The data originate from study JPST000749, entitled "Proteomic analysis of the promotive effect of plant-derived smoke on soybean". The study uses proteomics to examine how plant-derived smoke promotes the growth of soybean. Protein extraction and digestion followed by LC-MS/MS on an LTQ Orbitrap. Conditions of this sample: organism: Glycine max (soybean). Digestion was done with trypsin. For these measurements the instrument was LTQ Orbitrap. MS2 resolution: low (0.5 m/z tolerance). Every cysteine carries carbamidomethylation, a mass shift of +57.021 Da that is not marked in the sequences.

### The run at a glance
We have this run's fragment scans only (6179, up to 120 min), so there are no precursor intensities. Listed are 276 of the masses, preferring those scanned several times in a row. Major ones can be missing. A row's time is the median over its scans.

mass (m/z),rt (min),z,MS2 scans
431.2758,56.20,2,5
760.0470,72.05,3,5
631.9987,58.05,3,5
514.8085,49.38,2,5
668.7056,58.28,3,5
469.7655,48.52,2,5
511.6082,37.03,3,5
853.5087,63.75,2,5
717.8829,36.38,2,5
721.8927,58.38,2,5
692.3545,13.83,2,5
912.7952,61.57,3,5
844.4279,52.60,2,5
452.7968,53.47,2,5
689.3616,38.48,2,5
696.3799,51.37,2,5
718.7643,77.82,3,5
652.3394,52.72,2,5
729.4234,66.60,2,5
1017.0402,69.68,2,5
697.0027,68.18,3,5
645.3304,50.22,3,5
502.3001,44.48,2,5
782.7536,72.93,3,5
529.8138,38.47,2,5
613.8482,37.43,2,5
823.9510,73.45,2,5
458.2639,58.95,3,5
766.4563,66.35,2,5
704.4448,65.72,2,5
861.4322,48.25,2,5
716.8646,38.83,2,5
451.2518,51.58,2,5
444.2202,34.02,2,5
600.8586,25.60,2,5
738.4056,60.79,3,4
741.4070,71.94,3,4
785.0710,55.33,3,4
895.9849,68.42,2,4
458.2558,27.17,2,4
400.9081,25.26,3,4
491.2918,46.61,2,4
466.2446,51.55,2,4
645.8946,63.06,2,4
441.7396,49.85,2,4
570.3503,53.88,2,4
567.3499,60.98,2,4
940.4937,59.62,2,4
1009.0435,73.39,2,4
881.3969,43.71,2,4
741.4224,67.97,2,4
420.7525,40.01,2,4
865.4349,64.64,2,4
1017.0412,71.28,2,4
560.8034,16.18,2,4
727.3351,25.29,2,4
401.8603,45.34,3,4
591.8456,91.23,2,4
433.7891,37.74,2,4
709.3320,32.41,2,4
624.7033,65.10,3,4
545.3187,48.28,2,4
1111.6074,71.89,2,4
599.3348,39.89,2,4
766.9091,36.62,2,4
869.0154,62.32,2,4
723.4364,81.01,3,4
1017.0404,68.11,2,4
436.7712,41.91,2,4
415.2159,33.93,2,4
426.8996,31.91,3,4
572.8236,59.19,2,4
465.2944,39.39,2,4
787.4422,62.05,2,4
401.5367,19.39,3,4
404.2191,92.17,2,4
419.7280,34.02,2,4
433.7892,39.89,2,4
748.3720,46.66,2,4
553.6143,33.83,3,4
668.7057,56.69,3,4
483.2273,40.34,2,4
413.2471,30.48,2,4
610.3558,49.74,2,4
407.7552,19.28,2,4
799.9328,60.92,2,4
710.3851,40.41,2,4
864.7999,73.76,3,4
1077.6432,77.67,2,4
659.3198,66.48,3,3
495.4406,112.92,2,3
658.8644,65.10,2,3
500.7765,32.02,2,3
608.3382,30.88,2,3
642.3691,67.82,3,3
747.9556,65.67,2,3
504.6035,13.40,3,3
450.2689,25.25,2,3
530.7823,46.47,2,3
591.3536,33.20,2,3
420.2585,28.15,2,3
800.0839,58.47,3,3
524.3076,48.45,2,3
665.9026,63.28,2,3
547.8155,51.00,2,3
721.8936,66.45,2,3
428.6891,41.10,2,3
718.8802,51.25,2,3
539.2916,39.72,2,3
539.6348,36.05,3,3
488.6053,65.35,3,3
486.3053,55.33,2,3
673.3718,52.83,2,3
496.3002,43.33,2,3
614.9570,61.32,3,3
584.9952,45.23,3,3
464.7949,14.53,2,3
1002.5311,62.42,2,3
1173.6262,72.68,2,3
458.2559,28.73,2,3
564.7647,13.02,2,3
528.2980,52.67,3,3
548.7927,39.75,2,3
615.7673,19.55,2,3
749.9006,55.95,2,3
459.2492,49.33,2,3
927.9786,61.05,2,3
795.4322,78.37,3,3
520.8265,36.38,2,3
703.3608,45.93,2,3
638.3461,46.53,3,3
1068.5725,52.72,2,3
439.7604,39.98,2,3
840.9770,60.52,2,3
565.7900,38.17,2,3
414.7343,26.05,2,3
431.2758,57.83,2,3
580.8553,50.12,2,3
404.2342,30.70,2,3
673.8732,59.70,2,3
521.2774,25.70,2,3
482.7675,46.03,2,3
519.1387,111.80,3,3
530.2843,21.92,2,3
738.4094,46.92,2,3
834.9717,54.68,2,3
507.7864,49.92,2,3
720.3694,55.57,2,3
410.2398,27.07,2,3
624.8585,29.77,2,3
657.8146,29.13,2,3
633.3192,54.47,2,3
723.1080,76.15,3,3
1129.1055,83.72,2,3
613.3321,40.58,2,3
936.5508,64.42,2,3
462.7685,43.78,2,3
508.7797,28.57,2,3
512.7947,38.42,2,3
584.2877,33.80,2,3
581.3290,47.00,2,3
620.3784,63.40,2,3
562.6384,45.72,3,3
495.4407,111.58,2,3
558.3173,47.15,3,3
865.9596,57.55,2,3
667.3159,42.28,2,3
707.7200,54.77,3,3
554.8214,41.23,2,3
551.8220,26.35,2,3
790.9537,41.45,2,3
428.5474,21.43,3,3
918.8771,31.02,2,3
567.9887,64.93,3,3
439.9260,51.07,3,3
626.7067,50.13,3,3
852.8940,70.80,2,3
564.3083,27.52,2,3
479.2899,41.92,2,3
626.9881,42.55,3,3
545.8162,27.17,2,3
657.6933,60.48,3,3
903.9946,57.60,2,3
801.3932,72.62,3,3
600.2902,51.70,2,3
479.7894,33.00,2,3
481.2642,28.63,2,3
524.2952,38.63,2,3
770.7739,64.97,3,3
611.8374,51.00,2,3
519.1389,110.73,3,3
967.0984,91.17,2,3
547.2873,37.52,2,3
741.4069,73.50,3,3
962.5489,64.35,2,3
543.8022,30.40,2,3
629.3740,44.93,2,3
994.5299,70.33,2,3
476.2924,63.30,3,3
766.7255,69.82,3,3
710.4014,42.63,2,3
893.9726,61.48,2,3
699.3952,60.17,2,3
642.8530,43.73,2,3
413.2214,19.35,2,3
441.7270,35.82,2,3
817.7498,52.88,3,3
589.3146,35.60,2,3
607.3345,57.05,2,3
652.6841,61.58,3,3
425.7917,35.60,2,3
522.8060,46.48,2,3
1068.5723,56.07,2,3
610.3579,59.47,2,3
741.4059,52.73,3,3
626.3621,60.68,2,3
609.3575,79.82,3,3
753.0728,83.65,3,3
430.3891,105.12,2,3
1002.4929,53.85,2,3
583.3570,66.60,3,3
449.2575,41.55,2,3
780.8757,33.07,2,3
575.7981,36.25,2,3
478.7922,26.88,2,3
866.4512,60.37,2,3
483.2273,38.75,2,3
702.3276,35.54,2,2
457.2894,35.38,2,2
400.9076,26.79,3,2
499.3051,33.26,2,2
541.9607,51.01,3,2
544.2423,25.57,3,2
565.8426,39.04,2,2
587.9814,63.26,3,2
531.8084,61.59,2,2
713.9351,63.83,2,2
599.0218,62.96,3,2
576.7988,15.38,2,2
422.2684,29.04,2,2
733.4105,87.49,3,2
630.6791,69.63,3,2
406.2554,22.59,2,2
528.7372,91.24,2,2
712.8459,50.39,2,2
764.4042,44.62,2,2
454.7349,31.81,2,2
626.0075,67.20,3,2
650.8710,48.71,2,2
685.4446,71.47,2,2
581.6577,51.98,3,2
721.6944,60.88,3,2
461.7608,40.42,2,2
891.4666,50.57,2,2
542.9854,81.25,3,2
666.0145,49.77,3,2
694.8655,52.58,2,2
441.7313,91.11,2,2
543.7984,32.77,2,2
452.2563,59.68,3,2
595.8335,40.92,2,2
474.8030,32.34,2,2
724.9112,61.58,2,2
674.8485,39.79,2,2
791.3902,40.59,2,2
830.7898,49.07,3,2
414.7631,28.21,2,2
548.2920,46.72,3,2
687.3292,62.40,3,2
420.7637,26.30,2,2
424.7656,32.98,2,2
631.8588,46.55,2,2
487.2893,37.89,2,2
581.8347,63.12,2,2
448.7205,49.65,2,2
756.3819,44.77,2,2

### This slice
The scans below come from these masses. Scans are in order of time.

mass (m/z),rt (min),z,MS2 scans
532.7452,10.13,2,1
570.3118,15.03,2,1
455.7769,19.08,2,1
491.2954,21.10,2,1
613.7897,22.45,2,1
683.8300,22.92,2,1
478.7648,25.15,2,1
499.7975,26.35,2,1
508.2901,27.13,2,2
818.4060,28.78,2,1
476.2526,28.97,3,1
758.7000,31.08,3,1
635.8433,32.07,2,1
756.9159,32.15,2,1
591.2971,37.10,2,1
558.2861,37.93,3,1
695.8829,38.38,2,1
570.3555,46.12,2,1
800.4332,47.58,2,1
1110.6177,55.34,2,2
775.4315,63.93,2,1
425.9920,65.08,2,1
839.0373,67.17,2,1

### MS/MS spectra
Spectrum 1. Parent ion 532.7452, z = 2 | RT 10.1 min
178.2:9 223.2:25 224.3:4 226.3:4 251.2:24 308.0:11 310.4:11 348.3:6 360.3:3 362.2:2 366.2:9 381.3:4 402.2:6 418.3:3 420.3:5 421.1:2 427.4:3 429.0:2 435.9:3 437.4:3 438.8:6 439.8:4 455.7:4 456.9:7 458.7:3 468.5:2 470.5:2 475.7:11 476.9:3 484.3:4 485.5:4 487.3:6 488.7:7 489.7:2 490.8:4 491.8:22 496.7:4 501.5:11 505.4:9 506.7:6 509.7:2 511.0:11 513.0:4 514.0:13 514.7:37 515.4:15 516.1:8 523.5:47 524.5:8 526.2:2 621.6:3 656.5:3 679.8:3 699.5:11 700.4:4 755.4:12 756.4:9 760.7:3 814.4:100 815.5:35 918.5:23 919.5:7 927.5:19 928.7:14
What each peak is:
ion	m/z
a2	223.2
b2	251.2
y2	310.4
b3-H2O	348.3
b3	366.2
y3	381.3
prec-H2O 2+	523.5
b4	526.2
y6	699.5
y6 M+1	700.4
b7	755.4
y7	814.4
y7 M+1	815.5
b8	918.5
b8 M+1	919.5
y8	927.5
Top hit: HIDCASAYK
Assignment confidence: 99%

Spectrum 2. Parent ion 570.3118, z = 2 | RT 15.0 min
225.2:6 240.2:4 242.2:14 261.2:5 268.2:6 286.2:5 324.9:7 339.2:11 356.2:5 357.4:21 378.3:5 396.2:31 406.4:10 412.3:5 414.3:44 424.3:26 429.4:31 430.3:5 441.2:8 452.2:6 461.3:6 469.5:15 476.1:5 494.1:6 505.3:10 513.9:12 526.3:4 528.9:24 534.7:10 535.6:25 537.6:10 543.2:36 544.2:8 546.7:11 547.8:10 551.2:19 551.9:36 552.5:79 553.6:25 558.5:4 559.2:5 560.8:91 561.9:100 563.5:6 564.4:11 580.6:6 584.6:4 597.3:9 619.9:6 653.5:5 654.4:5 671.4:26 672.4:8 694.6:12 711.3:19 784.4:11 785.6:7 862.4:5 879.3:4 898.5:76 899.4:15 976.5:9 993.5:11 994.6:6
What each peak is:
ion	m/z
b2-NH3	225.2
b2	242.2
y2	261.2
b3-NH3	339.2
b3	356.2
y4-NH3	412.3
y4	429.4
y4 M+1	430.3
a4	441.2
b4-NH3	452.2
b4	469.5
y9 2+	513.9
y5-NH3	526.3
y5	543.2
y5 M+1	544.2
prec-H2O 2+	560.8
b5	597.3
y6-H2O	653.5
y6	671.4
y6 M+1	672.4
b6	711.3
y7	784.4
y7 M+1	785.6
b8-NH3	862.4
b8	879.3
y8	898.5
y8 M+1	899.4
b9-NH3	976.5
b9	993.5
b9 M+1	994.6
Top hit: LQNLQNPANK
Assignment confidence: 99%

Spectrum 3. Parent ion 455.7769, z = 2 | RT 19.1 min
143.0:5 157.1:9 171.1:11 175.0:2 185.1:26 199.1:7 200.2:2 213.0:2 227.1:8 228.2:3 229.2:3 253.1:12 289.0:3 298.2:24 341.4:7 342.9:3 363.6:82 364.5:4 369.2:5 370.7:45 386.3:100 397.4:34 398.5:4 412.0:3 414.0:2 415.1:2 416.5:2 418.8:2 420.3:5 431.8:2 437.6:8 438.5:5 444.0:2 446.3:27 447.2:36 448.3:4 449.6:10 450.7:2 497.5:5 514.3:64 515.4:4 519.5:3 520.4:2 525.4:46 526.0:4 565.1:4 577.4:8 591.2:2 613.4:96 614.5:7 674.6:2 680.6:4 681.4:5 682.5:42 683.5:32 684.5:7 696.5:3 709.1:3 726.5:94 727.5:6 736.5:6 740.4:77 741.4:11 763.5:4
What each peak is:
ion	m/z
y1-H2O or a2	157.1
b2	185.1
b3	298.2
y6 2+	363.6
y3	386.3
b4	397.4
b4 M+1	398.5
prec-H2O 2+	447.2
y4	514.3
y4 M+1	515.4
b5	525.4
y5	613.4
y5 M+1	614.5
y6	726.5
y6 M+1	727.5
b7	736.5
Top hit: AIIVQPNR
Assignment confidence: 99%

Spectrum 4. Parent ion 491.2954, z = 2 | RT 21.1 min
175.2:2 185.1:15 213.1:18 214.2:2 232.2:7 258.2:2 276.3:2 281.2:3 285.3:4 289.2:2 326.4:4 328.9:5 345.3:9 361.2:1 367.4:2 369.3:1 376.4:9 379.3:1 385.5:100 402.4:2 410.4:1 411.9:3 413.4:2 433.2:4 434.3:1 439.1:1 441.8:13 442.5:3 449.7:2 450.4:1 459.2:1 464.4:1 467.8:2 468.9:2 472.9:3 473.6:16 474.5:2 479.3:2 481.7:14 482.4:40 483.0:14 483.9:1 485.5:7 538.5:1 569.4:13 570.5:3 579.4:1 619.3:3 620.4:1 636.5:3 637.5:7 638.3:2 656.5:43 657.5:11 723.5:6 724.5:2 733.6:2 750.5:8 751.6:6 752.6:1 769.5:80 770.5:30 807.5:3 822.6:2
What each peak is:
ion	m/z
a2	185.1
b2	213.1
y2	232.2
y5 2+	285.3
b3	326.4
y6 2+	328.9
y3	345.3
y7 2+	385.5
b4	413.4
y8 2+	441.8
y5	569.4
y5 M+1	570.5
b6	637.5
y6	656.5
y6 M+1	657.5
b7	750.5
y7	769.5
y7 M+1	770.5
b8	807.5
Top hit: VILSSHLGR
Assignment confidence: 90%

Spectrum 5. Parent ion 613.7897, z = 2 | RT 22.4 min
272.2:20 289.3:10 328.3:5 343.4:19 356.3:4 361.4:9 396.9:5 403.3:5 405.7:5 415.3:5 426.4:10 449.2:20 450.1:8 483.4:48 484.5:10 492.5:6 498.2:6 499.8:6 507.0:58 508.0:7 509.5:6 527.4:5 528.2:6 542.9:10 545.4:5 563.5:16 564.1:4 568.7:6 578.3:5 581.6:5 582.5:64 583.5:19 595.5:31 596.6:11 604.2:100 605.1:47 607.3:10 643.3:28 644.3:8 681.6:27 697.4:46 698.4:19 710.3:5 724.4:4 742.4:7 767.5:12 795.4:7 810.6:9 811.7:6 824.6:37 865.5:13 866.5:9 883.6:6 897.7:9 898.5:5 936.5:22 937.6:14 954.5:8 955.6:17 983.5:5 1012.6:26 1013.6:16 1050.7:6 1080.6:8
What each peak is:
ion	m/z
b3	272.2
y3-H2O	343.4
y3	361.4
b4	403.3
y4-NH3	415.3
y10 2+	542.9
y5	595.5
y5 M+1	596.6
y7	767.5
b8	795.4
y8	824.6
b9	866.5
y9	955.6
b11	1080.6
Top hit: AAEMGGDYATIK
Assignment confidence: 99%

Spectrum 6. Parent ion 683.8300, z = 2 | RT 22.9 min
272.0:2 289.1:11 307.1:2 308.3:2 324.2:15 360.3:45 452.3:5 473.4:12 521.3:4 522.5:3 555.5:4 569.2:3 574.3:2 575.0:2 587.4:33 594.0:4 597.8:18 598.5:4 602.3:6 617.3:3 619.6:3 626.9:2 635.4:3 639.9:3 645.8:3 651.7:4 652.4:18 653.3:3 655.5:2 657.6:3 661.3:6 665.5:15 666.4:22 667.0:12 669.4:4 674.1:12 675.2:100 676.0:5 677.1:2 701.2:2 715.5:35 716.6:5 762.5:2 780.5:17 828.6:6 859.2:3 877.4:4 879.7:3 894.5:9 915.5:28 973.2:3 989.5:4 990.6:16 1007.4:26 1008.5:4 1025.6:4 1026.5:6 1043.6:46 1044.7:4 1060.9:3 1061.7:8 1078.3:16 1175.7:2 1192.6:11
What each peak is:
ion	m/z
y2	289.1
b2	324.2
y3	360.3
b3	452.3
y4	473.4
b4-H2O	521.3
y5	587.4
y10 2+	602.3
b5-NH3	635.4
b5	652.4
b5 M+1	653.3
prec-H2O 2+	675.2
y6	715.5
y6 M+1	716.6
b6	780.5
y7	828.6
b7-NH3	877.4
b7	894.5
y8	915.5
b8-H2O	989.5
b8-NH3	990.6
b8	1007.4
b8 M+1	1008.5
y9-H2O	1025.6
y9-NH3	1026.5
y9	1043.6
y9 M+1	1044.7
b9-NH3	1061.7
b9	1078.3
b10-NH3	1175.7
b10	1192.6
Top hit: YCQSLQNIANR
Assignment confidence: 99%

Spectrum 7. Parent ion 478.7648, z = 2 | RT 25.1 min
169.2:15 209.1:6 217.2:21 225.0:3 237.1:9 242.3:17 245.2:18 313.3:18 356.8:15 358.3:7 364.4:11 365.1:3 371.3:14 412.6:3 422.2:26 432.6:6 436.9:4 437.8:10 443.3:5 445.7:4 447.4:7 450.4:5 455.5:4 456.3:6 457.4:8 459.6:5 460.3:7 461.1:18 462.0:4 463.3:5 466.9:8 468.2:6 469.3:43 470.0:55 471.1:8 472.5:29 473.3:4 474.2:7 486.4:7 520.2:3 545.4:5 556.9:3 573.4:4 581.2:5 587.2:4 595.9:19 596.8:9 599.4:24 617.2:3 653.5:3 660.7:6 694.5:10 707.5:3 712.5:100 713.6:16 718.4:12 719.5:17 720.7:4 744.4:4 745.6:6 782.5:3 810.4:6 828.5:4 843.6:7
What each peak is:
ion	m/z
a2	217.2
b2	245.2
y6 2+	356.8
b3	358.3
y3	371.3
y7 2+	422.2
y4-H2O	468.2
prec-H2O 2+	470.0
y4	486.4
y5	599.4
y6-H2O	694.5
y6	712.5
y6 M+1	713.6
b7	810.4
y7	843.6
Top hit: IMLLDSHK
Assignment confidence: 50%
Close rivals: IMILDSHK (confidence 50%)
These differ only by I and L, which have the same mass.

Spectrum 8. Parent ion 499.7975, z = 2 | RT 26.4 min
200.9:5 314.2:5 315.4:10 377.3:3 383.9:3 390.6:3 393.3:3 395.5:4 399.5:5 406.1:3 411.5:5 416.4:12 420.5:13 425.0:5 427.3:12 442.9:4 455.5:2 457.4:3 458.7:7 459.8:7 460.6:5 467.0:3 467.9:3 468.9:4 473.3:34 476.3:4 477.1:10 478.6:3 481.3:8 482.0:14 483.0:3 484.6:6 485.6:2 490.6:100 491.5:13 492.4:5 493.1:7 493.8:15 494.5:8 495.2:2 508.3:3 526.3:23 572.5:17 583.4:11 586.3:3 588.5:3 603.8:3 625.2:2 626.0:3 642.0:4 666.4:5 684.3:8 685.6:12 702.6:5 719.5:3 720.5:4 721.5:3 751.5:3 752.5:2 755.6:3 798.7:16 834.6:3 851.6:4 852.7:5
What each peak is:
ion	m/z
b3	314.2
y3	315.4
y4	416.4
b4	427.3
y5	473.3
prec-H2O 2+	490.6
b5	526.3
y6	572.5
b6	583.4
b7-H2O	666.4
y7	685.6
y8	798.7
b9-H2O	834.6
b9	852.7
Top hit: AELLVGTPAK
Assignment confidence: 99%

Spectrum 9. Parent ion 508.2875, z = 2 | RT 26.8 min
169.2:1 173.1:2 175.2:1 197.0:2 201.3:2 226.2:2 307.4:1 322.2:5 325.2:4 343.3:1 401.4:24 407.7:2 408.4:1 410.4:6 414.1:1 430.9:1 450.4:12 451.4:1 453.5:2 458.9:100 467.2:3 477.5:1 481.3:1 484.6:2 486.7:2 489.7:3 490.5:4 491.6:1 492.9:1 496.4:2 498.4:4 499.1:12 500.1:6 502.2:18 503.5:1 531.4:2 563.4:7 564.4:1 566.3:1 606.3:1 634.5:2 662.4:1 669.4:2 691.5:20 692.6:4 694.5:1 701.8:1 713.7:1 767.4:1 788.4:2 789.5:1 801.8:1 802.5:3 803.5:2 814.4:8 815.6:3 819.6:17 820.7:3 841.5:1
What each peak is:
ion	m/z
y2	322.2
b3	325.2
y7 2+	410.4
y3	450.4
y3 M+1	451.4
b5	453.5
y8 2+	458.9
prec-H2O 2+	499.1
y4	563.4
y4 M+1	564.4
y5	634.5
y6	691.5
y6 M+1	692.6
y7-NH3	802.5
y7-NH3 M+1	803.5
y7	819.6
y7 M+1	820.7
Top hit: VPQGALQFR
Assignment confidence: 99%

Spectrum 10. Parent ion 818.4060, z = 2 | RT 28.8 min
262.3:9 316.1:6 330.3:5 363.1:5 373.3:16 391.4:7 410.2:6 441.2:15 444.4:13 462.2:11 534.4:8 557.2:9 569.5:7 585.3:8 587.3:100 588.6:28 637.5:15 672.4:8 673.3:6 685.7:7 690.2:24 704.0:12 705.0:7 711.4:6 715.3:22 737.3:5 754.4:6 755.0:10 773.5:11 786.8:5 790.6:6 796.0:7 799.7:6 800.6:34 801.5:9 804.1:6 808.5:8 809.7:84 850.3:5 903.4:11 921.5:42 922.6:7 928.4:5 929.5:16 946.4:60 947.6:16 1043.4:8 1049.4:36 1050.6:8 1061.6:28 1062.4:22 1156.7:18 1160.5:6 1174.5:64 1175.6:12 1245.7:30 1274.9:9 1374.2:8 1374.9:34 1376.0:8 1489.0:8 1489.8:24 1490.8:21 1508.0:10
What each peak is:
ion	m/z
y2	262.3
b4	363.1
y3-H2O	373.3
y3	391.4
b5-H2O	444.4
b5	462.2
b6-H2O	557.2
y5-H2O	569.5
y5	587.3
y11 2+	637.5
b7-H2O	672.4
b7	690.2
y6	715.3
y13 2+	754.4
prec-H2O 2+	809.7
b8	850.3
b9-H2O	903.4
b9	921.5
b9 M+1	922.6
y8-H2O	928.4
y8-NH3	929.5
y8	946.4
y8 M+1	947.6
b10	1049.4
b10 M+1	1050.6
y9	1061.6
y9 M+1	1062.4
y10	1174.5
y10 M+1	1175.6
b12	1245.7
b13	1374.9
b13 M+1	1376.0
b14 or y13-H2O	1489.8
y13	1508.0
Top hit: GASFVIDCAKPVEDK
Assignment confidence: 99%

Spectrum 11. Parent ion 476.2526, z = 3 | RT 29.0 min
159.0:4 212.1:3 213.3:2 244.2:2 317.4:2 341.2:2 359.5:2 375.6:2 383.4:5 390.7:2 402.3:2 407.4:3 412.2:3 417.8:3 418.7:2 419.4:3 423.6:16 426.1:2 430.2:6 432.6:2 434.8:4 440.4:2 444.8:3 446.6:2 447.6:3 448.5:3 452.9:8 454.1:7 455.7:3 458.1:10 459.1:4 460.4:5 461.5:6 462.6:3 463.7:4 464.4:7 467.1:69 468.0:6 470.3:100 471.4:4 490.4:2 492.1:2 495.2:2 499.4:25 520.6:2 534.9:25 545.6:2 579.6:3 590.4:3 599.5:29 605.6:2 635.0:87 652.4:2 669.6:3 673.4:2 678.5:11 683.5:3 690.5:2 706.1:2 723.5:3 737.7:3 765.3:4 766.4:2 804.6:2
What each peak is:
ion	m/z
b2	159.0
y12 3+	423.6
b5	430.2
y13 3+	452.9
y4	458.1
y4 M+1	459.1
prec-H2O 3+	470.3
y9 2+	499.4
y10 2+	534.9
y11 2+	599.5
y12 2+	635.0
y13 2+	678.5
Top hit: ASAEAGHPTFALVR
Assignment confidence: 99%

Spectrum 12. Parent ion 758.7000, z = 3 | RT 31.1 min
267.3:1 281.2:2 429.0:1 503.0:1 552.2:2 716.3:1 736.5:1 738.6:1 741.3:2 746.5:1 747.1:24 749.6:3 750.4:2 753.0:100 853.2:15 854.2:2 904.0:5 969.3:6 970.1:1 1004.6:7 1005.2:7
What each peak is:
ion	m/z
b5-H2O	552.2
prec-H2O 3+	753.0
y15 2+	853.2
y17 2+	969.3
y18 2+	1004.6
Top hit: EHAMTPVPQFTSPDYKPSNK
Assignment confidence: 60%

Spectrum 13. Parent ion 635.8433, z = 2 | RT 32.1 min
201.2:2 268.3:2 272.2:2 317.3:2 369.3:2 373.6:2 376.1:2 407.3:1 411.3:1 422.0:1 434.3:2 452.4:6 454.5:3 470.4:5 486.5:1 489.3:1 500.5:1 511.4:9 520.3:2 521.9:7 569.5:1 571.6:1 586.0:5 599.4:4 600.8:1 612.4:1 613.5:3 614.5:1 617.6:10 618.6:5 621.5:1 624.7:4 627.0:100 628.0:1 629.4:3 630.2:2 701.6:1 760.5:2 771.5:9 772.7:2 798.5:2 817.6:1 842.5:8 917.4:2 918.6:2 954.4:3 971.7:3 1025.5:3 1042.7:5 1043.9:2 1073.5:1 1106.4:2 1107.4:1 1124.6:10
What each peak is:
ion	m/z
a3	272.2
y3	317.3
y4	454.5
y5	511.4
y10 2+	521.9
y6	624.7
prec-H2O 2+	627.0
b6-H2O	629.4
b7	760.5
y7	771.5
y8	842.5
y9	971.7
y10	1042.7
y10 M+1	1043.9
b11	1124.6
Top hit: EVAEAFLGHAVK
Assignment confidence: 99%

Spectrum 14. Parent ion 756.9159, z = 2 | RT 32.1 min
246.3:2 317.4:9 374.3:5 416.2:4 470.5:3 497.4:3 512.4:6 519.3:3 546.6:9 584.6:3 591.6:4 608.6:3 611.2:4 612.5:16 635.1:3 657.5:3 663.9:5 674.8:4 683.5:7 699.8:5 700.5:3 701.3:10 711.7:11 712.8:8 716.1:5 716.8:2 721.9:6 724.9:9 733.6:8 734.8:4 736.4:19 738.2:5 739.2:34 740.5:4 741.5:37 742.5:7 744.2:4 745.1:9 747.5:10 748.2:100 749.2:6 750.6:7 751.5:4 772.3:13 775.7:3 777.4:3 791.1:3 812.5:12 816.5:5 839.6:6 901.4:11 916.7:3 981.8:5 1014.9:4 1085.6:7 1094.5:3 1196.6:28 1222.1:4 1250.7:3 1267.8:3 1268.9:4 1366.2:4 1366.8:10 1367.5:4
What each peak is:
ion	m/z
y2	246.3
y3	317.4
y4	416.2
y5-H2O	497.4
y6	612.5
y14 2+	663.9
b8-H2O	683.5
b8	701.3
y7	741.5
y7 M+1	742.5
prec-H2O 2+	748.2
b9	772.3
y8	812.5
b10	901.4
y11	1085.6
b13	1196.6
b14	1267.8
b15	1366.8
Top hit: DAVAAATTAEPVVAVK
Assignment confidence: 99%

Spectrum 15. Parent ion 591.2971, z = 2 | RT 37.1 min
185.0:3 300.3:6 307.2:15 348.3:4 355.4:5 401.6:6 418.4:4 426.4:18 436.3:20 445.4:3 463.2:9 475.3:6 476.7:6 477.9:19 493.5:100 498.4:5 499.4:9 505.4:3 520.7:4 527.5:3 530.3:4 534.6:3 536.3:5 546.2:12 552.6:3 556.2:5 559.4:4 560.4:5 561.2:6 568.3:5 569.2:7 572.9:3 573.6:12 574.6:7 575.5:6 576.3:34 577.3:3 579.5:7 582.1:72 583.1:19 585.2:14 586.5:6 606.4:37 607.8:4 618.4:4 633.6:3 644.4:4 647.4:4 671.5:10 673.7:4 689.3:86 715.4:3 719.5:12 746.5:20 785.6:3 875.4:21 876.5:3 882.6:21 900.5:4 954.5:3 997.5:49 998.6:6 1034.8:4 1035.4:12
What each peak is:
ion	m/z
b2	185.0
b3	300.3
y2	307.2
y3	436.3
b4-H2O	445.4
b4	463.2
y4-H2O	475.3
y4	493.5
y8 2+	499.4
b5	576.3
b5 M+1	577.3
prec-H2O 2+	582.1
y5	606.4
b6-H2O	671.5
b6	689.3
y6	719.5
b7	746.5
b8	875.4
b8 M+1	876.5
y7	882.6
y8	997.5
y8 M+1	998.6
b9	1035.4
Top hit: ALDYLLGECK
Assignment confidence: 99%

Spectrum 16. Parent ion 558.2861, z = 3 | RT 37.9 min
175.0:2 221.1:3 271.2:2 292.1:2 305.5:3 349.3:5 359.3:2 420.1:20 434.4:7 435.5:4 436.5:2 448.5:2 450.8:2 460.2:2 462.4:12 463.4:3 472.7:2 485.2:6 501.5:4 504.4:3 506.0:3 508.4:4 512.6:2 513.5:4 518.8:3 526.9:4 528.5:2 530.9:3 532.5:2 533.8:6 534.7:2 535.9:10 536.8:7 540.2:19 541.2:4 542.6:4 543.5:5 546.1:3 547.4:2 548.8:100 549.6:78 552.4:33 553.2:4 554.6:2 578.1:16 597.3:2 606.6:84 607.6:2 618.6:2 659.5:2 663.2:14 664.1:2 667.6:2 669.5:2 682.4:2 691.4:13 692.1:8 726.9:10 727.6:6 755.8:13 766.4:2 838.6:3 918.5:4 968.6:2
What each peak is:
ion	m/z
b2	221.1
b3	292.1
b4	349.3
y3	359.3
b5	462.4
b5 M+1	463.4
prec-H2O 3+	552.4
y10 2+	578.1
y11 2+	606.6
y12 2+	663.2
y13 2+	691.4
y14 2+	726.9
y15 2+	755.8
Top hit: YGAGIGPGIYDIHSPR
Assignment confidence: 99%

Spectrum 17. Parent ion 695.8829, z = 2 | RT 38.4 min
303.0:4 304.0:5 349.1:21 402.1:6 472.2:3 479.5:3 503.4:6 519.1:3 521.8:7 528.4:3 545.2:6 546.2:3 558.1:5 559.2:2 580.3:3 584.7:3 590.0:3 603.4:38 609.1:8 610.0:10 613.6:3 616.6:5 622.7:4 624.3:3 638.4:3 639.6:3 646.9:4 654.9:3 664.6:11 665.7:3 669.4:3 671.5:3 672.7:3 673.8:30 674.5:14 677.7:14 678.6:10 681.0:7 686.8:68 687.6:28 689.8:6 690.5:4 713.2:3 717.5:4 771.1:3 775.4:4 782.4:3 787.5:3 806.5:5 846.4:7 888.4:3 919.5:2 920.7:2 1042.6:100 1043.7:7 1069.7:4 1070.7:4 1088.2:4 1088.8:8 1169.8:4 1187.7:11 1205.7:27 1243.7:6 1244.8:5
What each peak is:
ion	m/z
b3	349.1
y5	503.4
b5	545.2
y11 2+	603.4
b6	674.5
prec-H2O 2+	686.8
y7	717.5
b7	775.4
y8	846.4
b8	888.4
y10	1042.6
y10 M+1	1043.7
b11	1187.7
y11	1205.7
Top hit: GQYPVETISIVGK
Assignment confidence: 99%

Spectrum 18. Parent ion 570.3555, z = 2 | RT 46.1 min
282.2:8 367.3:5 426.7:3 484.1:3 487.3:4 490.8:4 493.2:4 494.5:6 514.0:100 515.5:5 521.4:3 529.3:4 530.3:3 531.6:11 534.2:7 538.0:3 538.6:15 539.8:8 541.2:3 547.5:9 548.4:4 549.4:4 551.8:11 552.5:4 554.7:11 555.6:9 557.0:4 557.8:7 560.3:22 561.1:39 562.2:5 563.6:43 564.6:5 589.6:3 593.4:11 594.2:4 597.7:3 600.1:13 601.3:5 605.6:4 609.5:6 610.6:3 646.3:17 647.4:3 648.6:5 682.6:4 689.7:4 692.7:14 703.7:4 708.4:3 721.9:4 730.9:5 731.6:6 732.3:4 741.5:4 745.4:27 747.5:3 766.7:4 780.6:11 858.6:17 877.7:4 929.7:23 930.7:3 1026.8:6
What each peak is:
ion	m/z
b3	282.2
a4	367.3
b5	494.5
y10 2+	514.0
y5	531.6
prec-H2O 2+	561.1
b6	609.5
y6	646.3
y6 M+1	647.4
y7	745.4
y8	858.6
y9	929.7
y9 M+1	930.7
y10	1026.8
Top hit: IPALVDSLIAK
Assignment confidence: 75%

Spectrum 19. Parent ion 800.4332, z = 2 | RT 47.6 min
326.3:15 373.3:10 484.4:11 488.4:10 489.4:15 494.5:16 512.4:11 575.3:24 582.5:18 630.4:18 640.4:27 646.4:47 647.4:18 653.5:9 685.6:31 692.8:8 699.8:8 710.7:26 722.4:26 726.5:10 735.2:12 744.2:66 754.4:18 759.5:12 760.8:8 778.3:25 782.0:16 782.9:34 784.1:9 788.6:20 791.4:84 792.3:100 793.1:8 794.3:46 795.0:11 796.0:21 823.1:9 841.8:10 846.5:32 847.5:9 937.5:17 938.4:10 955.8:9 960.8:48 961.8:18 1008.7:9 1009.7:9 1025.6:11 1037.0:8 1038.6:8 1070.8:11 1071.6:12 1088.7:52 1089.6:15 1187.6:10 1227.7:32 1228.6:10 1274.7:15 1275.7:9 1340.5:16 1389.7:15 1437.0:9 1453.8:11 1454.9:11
What each peak is:
ion	m/z
b3	326.3
y3	373.3
a5	484.4
y4	488.4
b5	512.4
y5	575.3
b6	640.4
y6	646.4
y6 M+1	647.4
y14 2+	744.2
b7	754.4
y7	759.5
prec-H2O 2+	791.4
prec-NH3 2+	792.3
y8	846.5
y8 M+1	847.5
b9-NH3	937.5
b9-NH3 M+1	938.4
y9	960.8
y9 M+1	961.8
b10-NH3	1008.7
b10	1025.6
y10-NH3	1071.6
y10	1088.7
y10 M+1	1089.6
y11	1187.6
b12	1227.7
b12 M+1	1228.6
y12	1274.7
y12 M+1	1275.7
y13	1389.7
b14	1453.8
b14 M+1	1454.9
Top hit: LPDSVQNSLASDLLK
Assignment confidence: 99%

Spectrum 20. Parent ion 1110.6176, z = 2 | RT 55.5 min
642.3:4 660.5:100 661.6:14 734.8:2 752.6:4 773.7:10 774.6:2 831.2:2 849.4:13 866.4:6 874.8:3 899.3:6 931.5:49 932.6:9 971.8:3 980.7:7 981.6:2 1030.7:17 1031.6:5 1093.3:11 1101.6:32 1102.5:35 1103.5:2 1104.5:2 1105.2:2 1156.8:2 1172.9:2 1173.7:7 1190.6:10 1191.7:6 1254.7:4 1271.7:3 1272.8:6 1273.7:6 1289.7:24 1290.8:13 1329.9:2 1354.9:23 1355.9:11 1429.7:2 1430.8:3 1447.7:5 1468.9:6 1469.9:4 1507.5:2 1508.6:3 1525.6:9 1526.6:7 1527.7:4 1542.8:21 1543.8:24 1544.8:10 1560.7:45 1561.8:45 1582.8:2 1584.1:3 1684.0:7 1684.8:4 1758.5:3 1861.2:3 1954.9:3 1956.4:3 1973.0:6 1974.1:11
What each peak is:
ion	m/z
y6-H2O	642.3
y6	660.5
y6 M+1	661.6
b6	752.6
y7	773.7
y7 M+1	774.6
b7-NH3	849.4
b7	866.4
y8	874.8
y17 2+	899.3
y9	931.5
y9 M+1	932.6
y18 2+	980.7
y10	1030.7
y10 M+1	1031.6
prec-H2O 2+	1101.6
prec-NH3 2+	1102.5
b10-NH3	1173.7
b10	1190.6
b10 M+1	1191.7
b11-H2O	1271.7
b11-NH3	1272.8
b11	1289.7
b11 M+1	1290.8
b12-NH3	1329.9
y13	1354.9
y13 M+1	1355.9
b13-H2O	1429.7
b13-NH3	1430.8
b13	1447.7
y14	1468.9
y14 M+1	1469.9
b14-H2O	1542.8
b14-NH3	1543.8
b14-NH3 M+1	1544.8
b14	1560.7
b14 M+1	1561.8
y15	1582.8
y16	1684.0
y16 M+1	1684.8
b18	1973.0
Top hit: FLYITNNPNIVGTIPTTITK
Assignment confidence: 99%

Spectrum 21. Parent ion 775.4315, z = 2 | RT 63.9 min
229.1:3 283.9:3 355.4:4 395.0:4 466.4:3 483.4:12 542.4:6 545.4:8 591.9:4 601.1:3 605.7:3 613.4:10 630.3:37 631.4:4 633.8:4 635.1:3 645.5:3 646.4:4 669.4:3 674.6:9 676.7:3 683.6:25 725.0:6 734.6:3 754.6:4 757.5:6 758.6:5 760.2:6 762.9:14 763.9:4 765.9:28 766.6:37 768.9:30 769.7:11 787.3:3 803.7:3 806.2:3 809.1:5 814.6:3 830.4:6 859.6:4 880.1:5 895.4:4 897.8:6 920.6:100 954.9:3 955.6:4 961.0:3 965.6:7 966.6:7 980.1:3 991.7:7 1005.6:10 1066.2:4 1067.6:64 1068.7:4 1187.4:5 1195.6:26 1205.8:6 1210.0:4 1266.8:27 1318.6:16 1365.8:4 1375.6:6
What each peak is:
ion	m/z
b4	355.4
b5-NH3	466.4
b5	483.4
y5	545.4
b6-NH3	613.4
b6	630.3
b6 M+1	631.4
y12-H2O 2+	674.6
y12 2+	683.6
prec-H2O 2+	766.6
y8	920.6
b9	1005.6
y9	1067.6
y9 M+1	1068.7
y10	1195.6
b11	1205.8
y11	1266.8
b12	1318.6
y12	1365.8
Top hit: IAVAQFPFMTVLGR
Assignment confidence: 99%

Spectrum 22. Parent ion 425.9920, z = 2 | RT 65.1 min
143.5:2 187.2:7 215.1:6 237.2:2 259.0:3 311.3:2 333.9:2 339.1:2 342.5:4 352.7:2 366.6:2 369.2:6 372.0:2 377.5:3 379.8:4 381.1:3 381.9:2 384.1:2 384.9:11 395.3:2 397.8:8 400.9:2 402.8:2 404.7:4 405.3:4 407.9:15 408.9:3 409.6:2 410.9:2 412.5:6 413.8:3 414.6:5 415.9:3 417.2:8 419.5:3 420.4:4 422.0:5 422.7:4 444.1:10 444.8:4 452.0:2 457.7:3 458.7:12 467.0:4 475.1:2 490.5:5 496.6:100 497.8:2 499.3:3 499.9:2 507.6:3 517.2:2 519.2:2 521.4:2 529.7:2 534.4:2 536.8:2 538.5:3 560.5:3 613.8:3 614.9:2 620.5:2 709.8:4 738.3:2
What each peak is: no assignments
Top hit: no peptide assigned

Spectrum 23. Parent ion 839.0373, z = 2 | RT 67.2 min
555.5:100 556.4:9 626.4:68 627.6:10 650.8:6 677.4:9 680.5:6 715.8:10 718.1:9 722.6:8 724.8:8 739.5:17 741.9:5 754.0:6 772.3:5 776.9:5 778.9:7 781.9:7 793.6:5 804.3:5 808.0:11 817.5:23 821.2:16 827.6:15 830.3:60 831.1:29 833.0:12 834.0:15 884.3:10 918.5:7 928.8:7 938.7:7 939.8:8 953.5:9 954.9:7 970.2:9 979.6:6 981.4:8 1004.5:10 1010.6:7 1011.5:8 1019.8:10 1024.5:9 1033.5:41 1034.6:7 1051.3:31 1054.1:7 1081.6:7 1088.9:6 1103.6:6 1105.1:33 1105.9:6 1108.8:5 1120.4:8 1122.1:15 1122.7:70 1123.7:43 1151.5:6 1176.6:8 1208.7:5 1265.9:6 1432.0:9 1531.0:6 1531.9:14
What each peak is:
ion	m/z
y5	555.5
y5 M+1	556.4
y6	626.4
y6 M+1	627.6
y7	739.5
prec-H2O 2+	830.3
b10	938.7
y10	1010.6
y11	1081.6
b12	1122.7
b12 M+1	1123.7
y13	1265.9
b15	1432.0
b16	1531.0
Top hit: IANLALAGLTLAPLVVK
Assignment confidence: 30%
Close rivals: LANLALAGLTLAPLVVK (confidence 30%); LANIALAGLTLAPLVVK (confidence 30%)
These differ only by I and L, which have the same mass.

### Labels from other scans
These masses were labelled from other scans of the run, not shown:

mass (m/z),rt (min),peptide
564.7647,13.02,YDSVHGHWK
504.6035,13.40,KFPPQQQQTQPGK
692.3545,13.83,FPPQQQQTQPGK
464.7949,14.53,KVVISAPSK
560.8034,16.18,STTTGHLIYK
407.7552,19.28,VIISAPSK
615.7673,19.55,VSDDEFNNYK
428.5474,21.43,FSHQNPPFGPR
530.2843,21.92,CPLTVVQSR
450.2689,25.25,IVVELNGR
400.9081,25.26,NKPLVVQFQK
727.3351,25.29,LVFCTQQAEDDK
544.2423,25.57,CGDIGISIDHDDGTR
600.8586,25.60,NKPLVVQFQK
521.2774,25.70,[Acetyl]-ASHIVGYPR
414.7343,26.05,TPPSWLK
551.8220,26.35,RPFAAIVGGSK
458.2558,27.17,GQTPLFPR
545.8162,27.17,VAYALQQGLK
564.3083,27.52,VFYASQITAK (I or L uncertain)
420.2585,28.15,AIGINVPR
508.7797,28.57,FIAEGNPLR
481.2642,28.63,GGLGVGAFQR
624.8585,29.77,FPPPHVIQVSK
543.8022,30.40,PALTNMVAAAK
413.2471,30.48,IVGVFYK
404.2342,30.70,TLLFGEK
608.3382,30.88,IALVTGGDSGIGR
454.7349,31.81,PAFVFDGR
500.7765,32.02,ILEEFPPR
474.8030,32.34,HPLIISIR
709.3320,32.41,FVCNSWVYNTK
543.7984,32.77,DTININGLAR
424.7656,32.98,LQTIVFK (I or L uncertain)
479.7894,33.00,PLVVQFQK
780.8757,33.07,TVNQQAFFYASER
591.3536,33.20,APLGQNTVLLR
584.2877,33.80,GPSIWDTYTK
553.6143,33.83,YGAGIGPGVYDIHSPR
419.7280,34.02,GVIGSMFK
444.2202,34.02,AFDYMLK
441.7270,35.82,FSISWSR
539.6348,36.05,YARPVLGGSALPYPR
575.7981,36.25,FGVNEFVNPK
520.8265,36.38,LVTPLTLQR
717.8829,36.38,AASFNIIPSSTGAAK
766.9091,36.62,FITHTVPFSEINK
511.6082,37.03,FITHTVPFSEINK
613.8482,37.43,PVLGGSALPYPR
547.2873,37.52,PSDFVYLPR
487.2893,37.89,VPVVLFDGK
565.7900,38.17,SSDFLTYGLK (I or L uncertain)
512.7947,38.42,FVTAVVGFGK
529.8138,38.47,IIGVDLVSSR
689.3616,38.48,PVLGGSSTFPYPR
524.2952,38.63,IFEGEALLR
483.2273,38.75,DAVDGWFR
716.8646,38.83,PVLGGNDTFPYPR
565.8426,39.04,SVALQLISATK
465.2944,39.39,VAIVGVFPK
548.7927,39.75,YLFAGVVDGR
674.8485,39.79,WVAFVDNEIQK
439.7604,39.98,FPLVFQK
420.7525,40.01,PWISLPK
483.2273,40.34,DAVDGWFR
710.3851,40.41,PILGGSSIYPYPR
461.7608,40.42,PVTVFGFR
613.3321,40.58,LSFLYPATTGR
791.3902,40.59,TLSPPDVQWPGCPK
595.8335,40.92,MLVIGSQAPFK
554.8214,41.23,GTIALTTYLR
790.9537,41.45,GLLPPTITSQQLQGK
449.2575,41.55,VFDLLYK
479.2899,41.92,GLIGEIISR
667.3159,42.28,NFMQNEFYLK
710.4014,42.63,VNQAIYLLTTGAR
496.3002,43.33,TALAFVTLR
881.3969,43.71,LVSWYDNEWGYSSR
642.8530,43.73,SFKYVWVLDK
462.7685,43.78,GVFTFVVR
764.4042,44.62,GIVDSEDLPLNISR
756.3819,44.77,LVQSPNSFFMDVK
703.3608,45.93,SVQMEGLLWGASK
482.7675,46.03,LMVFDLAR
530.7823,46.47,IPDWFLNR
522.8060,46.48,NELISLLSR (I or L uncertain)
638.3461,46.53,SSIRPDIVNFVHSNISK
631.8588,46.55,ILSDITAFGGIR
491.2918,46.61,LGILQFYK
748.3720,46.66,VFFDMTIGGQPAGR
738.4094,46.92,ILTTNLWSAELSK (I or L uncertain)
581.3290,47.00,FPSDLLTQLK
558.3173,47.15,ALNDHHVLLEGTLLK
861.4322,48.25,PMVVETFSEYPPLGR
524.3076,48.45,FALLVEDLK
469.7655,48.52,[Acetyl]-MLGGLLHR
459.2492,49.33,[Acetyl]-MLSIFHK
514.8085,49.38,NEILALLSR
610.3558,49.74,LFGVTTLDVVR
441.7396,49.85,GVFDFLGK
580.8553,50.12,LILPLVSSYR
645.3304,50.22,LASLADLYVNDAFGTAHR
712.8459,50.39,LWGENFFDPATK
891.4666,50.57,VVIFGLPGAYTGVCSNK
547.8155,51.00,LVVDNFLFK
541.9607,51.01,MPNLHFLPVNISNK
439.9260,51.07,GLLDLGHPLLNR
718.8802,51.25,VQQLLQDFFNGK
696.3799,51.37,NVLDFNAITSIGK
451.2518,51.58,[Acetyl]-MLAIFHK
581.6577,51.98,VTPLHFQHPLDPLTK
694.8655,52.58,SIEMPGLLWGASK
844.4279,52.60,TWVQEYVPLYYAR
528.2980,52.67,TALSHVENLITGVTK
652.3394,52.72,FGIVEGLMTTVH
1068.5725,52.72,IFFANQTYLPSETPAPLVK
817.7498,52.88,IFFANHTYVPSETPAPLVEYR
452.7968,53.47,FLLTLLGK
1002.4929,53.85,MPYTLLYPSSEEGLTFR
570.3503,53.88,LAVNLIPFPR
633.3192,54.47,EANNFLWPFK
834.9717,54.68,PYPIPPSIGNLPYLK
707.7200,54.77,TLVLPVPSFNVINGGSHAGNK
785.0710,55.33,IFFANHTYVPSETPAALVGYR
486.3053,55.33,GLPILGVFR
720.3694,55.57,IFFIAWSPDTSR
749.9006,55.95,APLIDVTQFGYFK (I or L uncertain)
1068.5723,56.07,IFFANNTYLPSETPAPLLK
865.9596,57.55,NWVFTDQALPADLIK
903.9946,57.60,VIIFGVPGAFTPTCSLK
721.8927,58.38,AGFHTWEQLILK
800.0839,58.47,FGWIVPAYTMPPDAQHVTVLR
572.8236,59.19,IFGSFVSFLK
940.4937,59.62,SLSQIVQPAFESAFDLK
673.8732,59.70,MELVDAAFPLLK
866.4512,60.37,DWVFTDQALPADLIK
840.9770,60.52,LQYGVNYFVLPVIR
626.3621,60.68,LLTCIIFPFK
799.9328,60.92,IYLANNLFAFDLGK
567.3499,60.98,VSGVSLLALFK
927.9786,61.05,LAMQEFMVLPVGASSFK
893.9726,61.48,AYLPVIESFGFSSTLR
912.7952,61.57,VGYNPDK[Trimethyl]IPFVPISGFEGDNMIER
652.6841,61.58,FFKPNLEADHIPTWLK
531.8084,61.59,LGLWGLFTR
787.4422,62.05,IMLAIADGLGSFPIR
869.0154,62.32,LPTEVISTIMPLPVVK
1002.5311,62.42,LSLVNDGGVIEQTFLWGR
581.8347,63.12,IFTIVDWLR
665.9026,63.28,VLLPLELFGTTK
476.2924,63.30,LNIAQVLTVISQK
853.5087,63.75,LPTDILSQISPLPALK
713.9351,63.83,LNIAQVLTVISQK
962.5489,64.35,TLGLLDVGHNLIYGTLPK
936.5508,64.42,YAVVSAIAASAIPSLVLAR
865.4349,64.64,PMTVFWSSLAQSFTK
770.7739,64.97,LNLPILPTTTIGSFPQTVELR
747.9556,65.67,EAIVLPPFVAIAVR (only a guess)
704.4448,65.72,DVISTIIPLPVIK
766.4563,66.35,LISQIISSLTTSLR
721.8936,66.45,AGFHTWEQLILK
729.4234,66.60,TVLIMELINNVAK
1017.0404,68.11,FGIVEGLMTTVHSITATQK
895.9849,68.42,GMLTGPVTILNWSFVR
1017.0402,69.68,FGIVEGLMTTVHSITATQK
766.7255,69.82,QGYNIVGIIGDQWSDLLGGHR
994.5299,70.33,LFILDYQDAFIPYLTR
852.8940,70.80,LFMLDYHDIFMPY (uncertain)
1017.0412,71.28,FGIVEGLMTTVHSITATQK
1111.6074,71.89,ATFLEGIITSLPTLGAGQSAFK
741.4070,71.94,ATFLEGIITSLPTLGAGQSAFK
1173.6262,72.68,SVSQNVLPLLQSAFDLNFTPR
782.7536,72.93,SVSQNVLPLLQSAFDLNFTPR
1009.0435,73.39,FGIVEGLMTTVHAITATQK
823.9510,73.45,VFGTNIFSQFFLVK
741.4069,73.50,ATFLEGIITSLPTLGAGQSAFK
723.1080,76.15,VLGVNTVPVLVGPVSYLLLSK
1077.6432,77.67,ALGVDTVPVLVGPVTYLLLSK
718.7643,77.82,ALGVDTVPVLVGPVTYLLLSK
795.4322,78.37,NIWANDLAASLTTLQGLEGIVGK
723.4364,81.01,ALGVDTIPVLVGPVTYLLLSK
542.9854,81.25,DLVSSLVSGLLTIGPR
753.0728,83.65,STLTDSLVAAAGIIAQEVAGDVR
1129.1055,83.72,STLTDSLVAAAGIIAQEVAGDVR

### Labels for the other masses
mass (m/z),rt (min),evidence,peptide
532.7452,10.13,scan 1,HIDCASAYK
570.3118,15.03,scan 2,LQNLQNPANK
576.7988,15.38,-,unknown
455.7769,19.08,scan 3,AIIVQPNR
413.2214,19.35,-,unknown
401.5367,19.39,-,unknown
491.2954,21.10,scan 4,VILSSHLGR
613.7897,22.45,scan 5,AAEMGGDYATIK
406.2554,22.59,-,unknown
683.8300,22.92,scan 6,YCQSLQNIANR
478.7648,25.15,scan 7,IMLLDSHK (I or L uncertain)
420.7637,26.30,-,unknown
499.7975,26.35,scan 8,AELLVGTPAK
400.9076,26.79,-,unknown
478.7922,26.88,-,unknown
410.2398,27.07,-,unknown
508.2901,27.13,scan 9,VPQGALQFR
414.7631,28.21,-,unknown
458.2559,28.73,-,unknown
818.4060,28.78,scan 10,GASFVIDCAKPVEDK
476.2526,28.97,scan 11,ASAEAGHPTFALVR
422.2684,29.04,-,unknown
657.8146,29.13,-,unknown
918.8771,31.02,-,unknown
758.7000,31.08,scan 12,EHAMTPVPQFTSPDYKPSNK (uncertain)
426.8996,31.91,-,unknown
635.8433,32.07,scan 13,EVAEAFLGHAVK
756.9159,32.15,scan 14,DAVAAATTAEPVVAVK
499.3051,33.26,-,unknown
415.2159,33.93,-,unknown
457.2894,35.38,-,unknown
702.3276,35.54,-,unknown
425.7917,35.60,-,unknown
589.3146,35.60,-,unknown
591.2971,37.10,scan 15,ALDYLLGECK
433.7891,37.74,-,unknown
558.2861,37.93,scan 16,YGAGIGPGIYDIHSPR
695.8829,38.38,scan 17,GQYPVETISIVGK
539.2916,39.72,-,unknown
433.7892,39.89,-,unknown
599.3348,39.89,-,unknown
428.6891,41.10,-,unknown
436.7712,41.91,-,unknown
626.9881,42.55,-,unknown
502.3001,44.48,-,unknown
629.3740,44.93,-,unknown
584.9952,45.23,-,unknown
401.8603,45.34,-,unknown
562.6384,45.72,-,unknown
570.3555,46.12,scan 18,IPALVDSLIAK (uncertain)
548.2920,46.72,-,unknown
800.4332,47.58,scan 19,LPDSVQNSLASDLLK
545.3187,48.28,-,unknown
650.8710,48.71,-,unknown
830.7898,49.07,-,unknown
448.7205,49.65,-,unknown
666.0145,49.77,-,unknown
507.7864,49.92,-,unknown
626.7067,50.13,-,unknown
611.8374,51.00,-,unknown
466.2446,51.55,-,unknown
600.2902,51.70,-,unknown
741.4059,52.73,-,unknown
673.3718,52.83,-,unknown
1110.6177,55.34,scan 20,FLYITNNPNIVGTIPTTITK
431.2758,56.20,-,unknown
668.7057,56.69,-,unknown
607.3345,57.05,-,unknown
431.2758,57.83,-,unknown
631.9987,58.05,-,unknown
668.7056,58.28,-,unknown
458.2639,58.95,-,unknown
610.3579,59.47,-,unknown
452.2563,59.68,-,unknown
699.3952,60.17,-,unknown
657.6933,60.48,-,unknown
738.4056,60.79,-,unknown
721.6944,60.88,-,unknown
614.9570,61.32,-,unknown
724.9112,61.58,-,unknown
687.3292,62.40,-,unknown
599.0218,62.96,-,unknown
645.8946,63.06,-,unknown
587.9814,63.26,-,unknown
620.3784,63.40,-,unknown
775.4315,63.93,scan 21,IAVAQFPFMTVLGR
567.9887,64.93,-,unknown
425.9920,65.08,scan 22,unknown
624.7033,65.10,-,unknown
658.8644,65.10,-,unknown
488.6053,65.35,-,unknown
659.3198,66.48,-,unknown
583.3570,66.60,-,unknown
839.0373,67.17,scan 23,IANLALAGLTLAPLVVK (I or L uncertain)
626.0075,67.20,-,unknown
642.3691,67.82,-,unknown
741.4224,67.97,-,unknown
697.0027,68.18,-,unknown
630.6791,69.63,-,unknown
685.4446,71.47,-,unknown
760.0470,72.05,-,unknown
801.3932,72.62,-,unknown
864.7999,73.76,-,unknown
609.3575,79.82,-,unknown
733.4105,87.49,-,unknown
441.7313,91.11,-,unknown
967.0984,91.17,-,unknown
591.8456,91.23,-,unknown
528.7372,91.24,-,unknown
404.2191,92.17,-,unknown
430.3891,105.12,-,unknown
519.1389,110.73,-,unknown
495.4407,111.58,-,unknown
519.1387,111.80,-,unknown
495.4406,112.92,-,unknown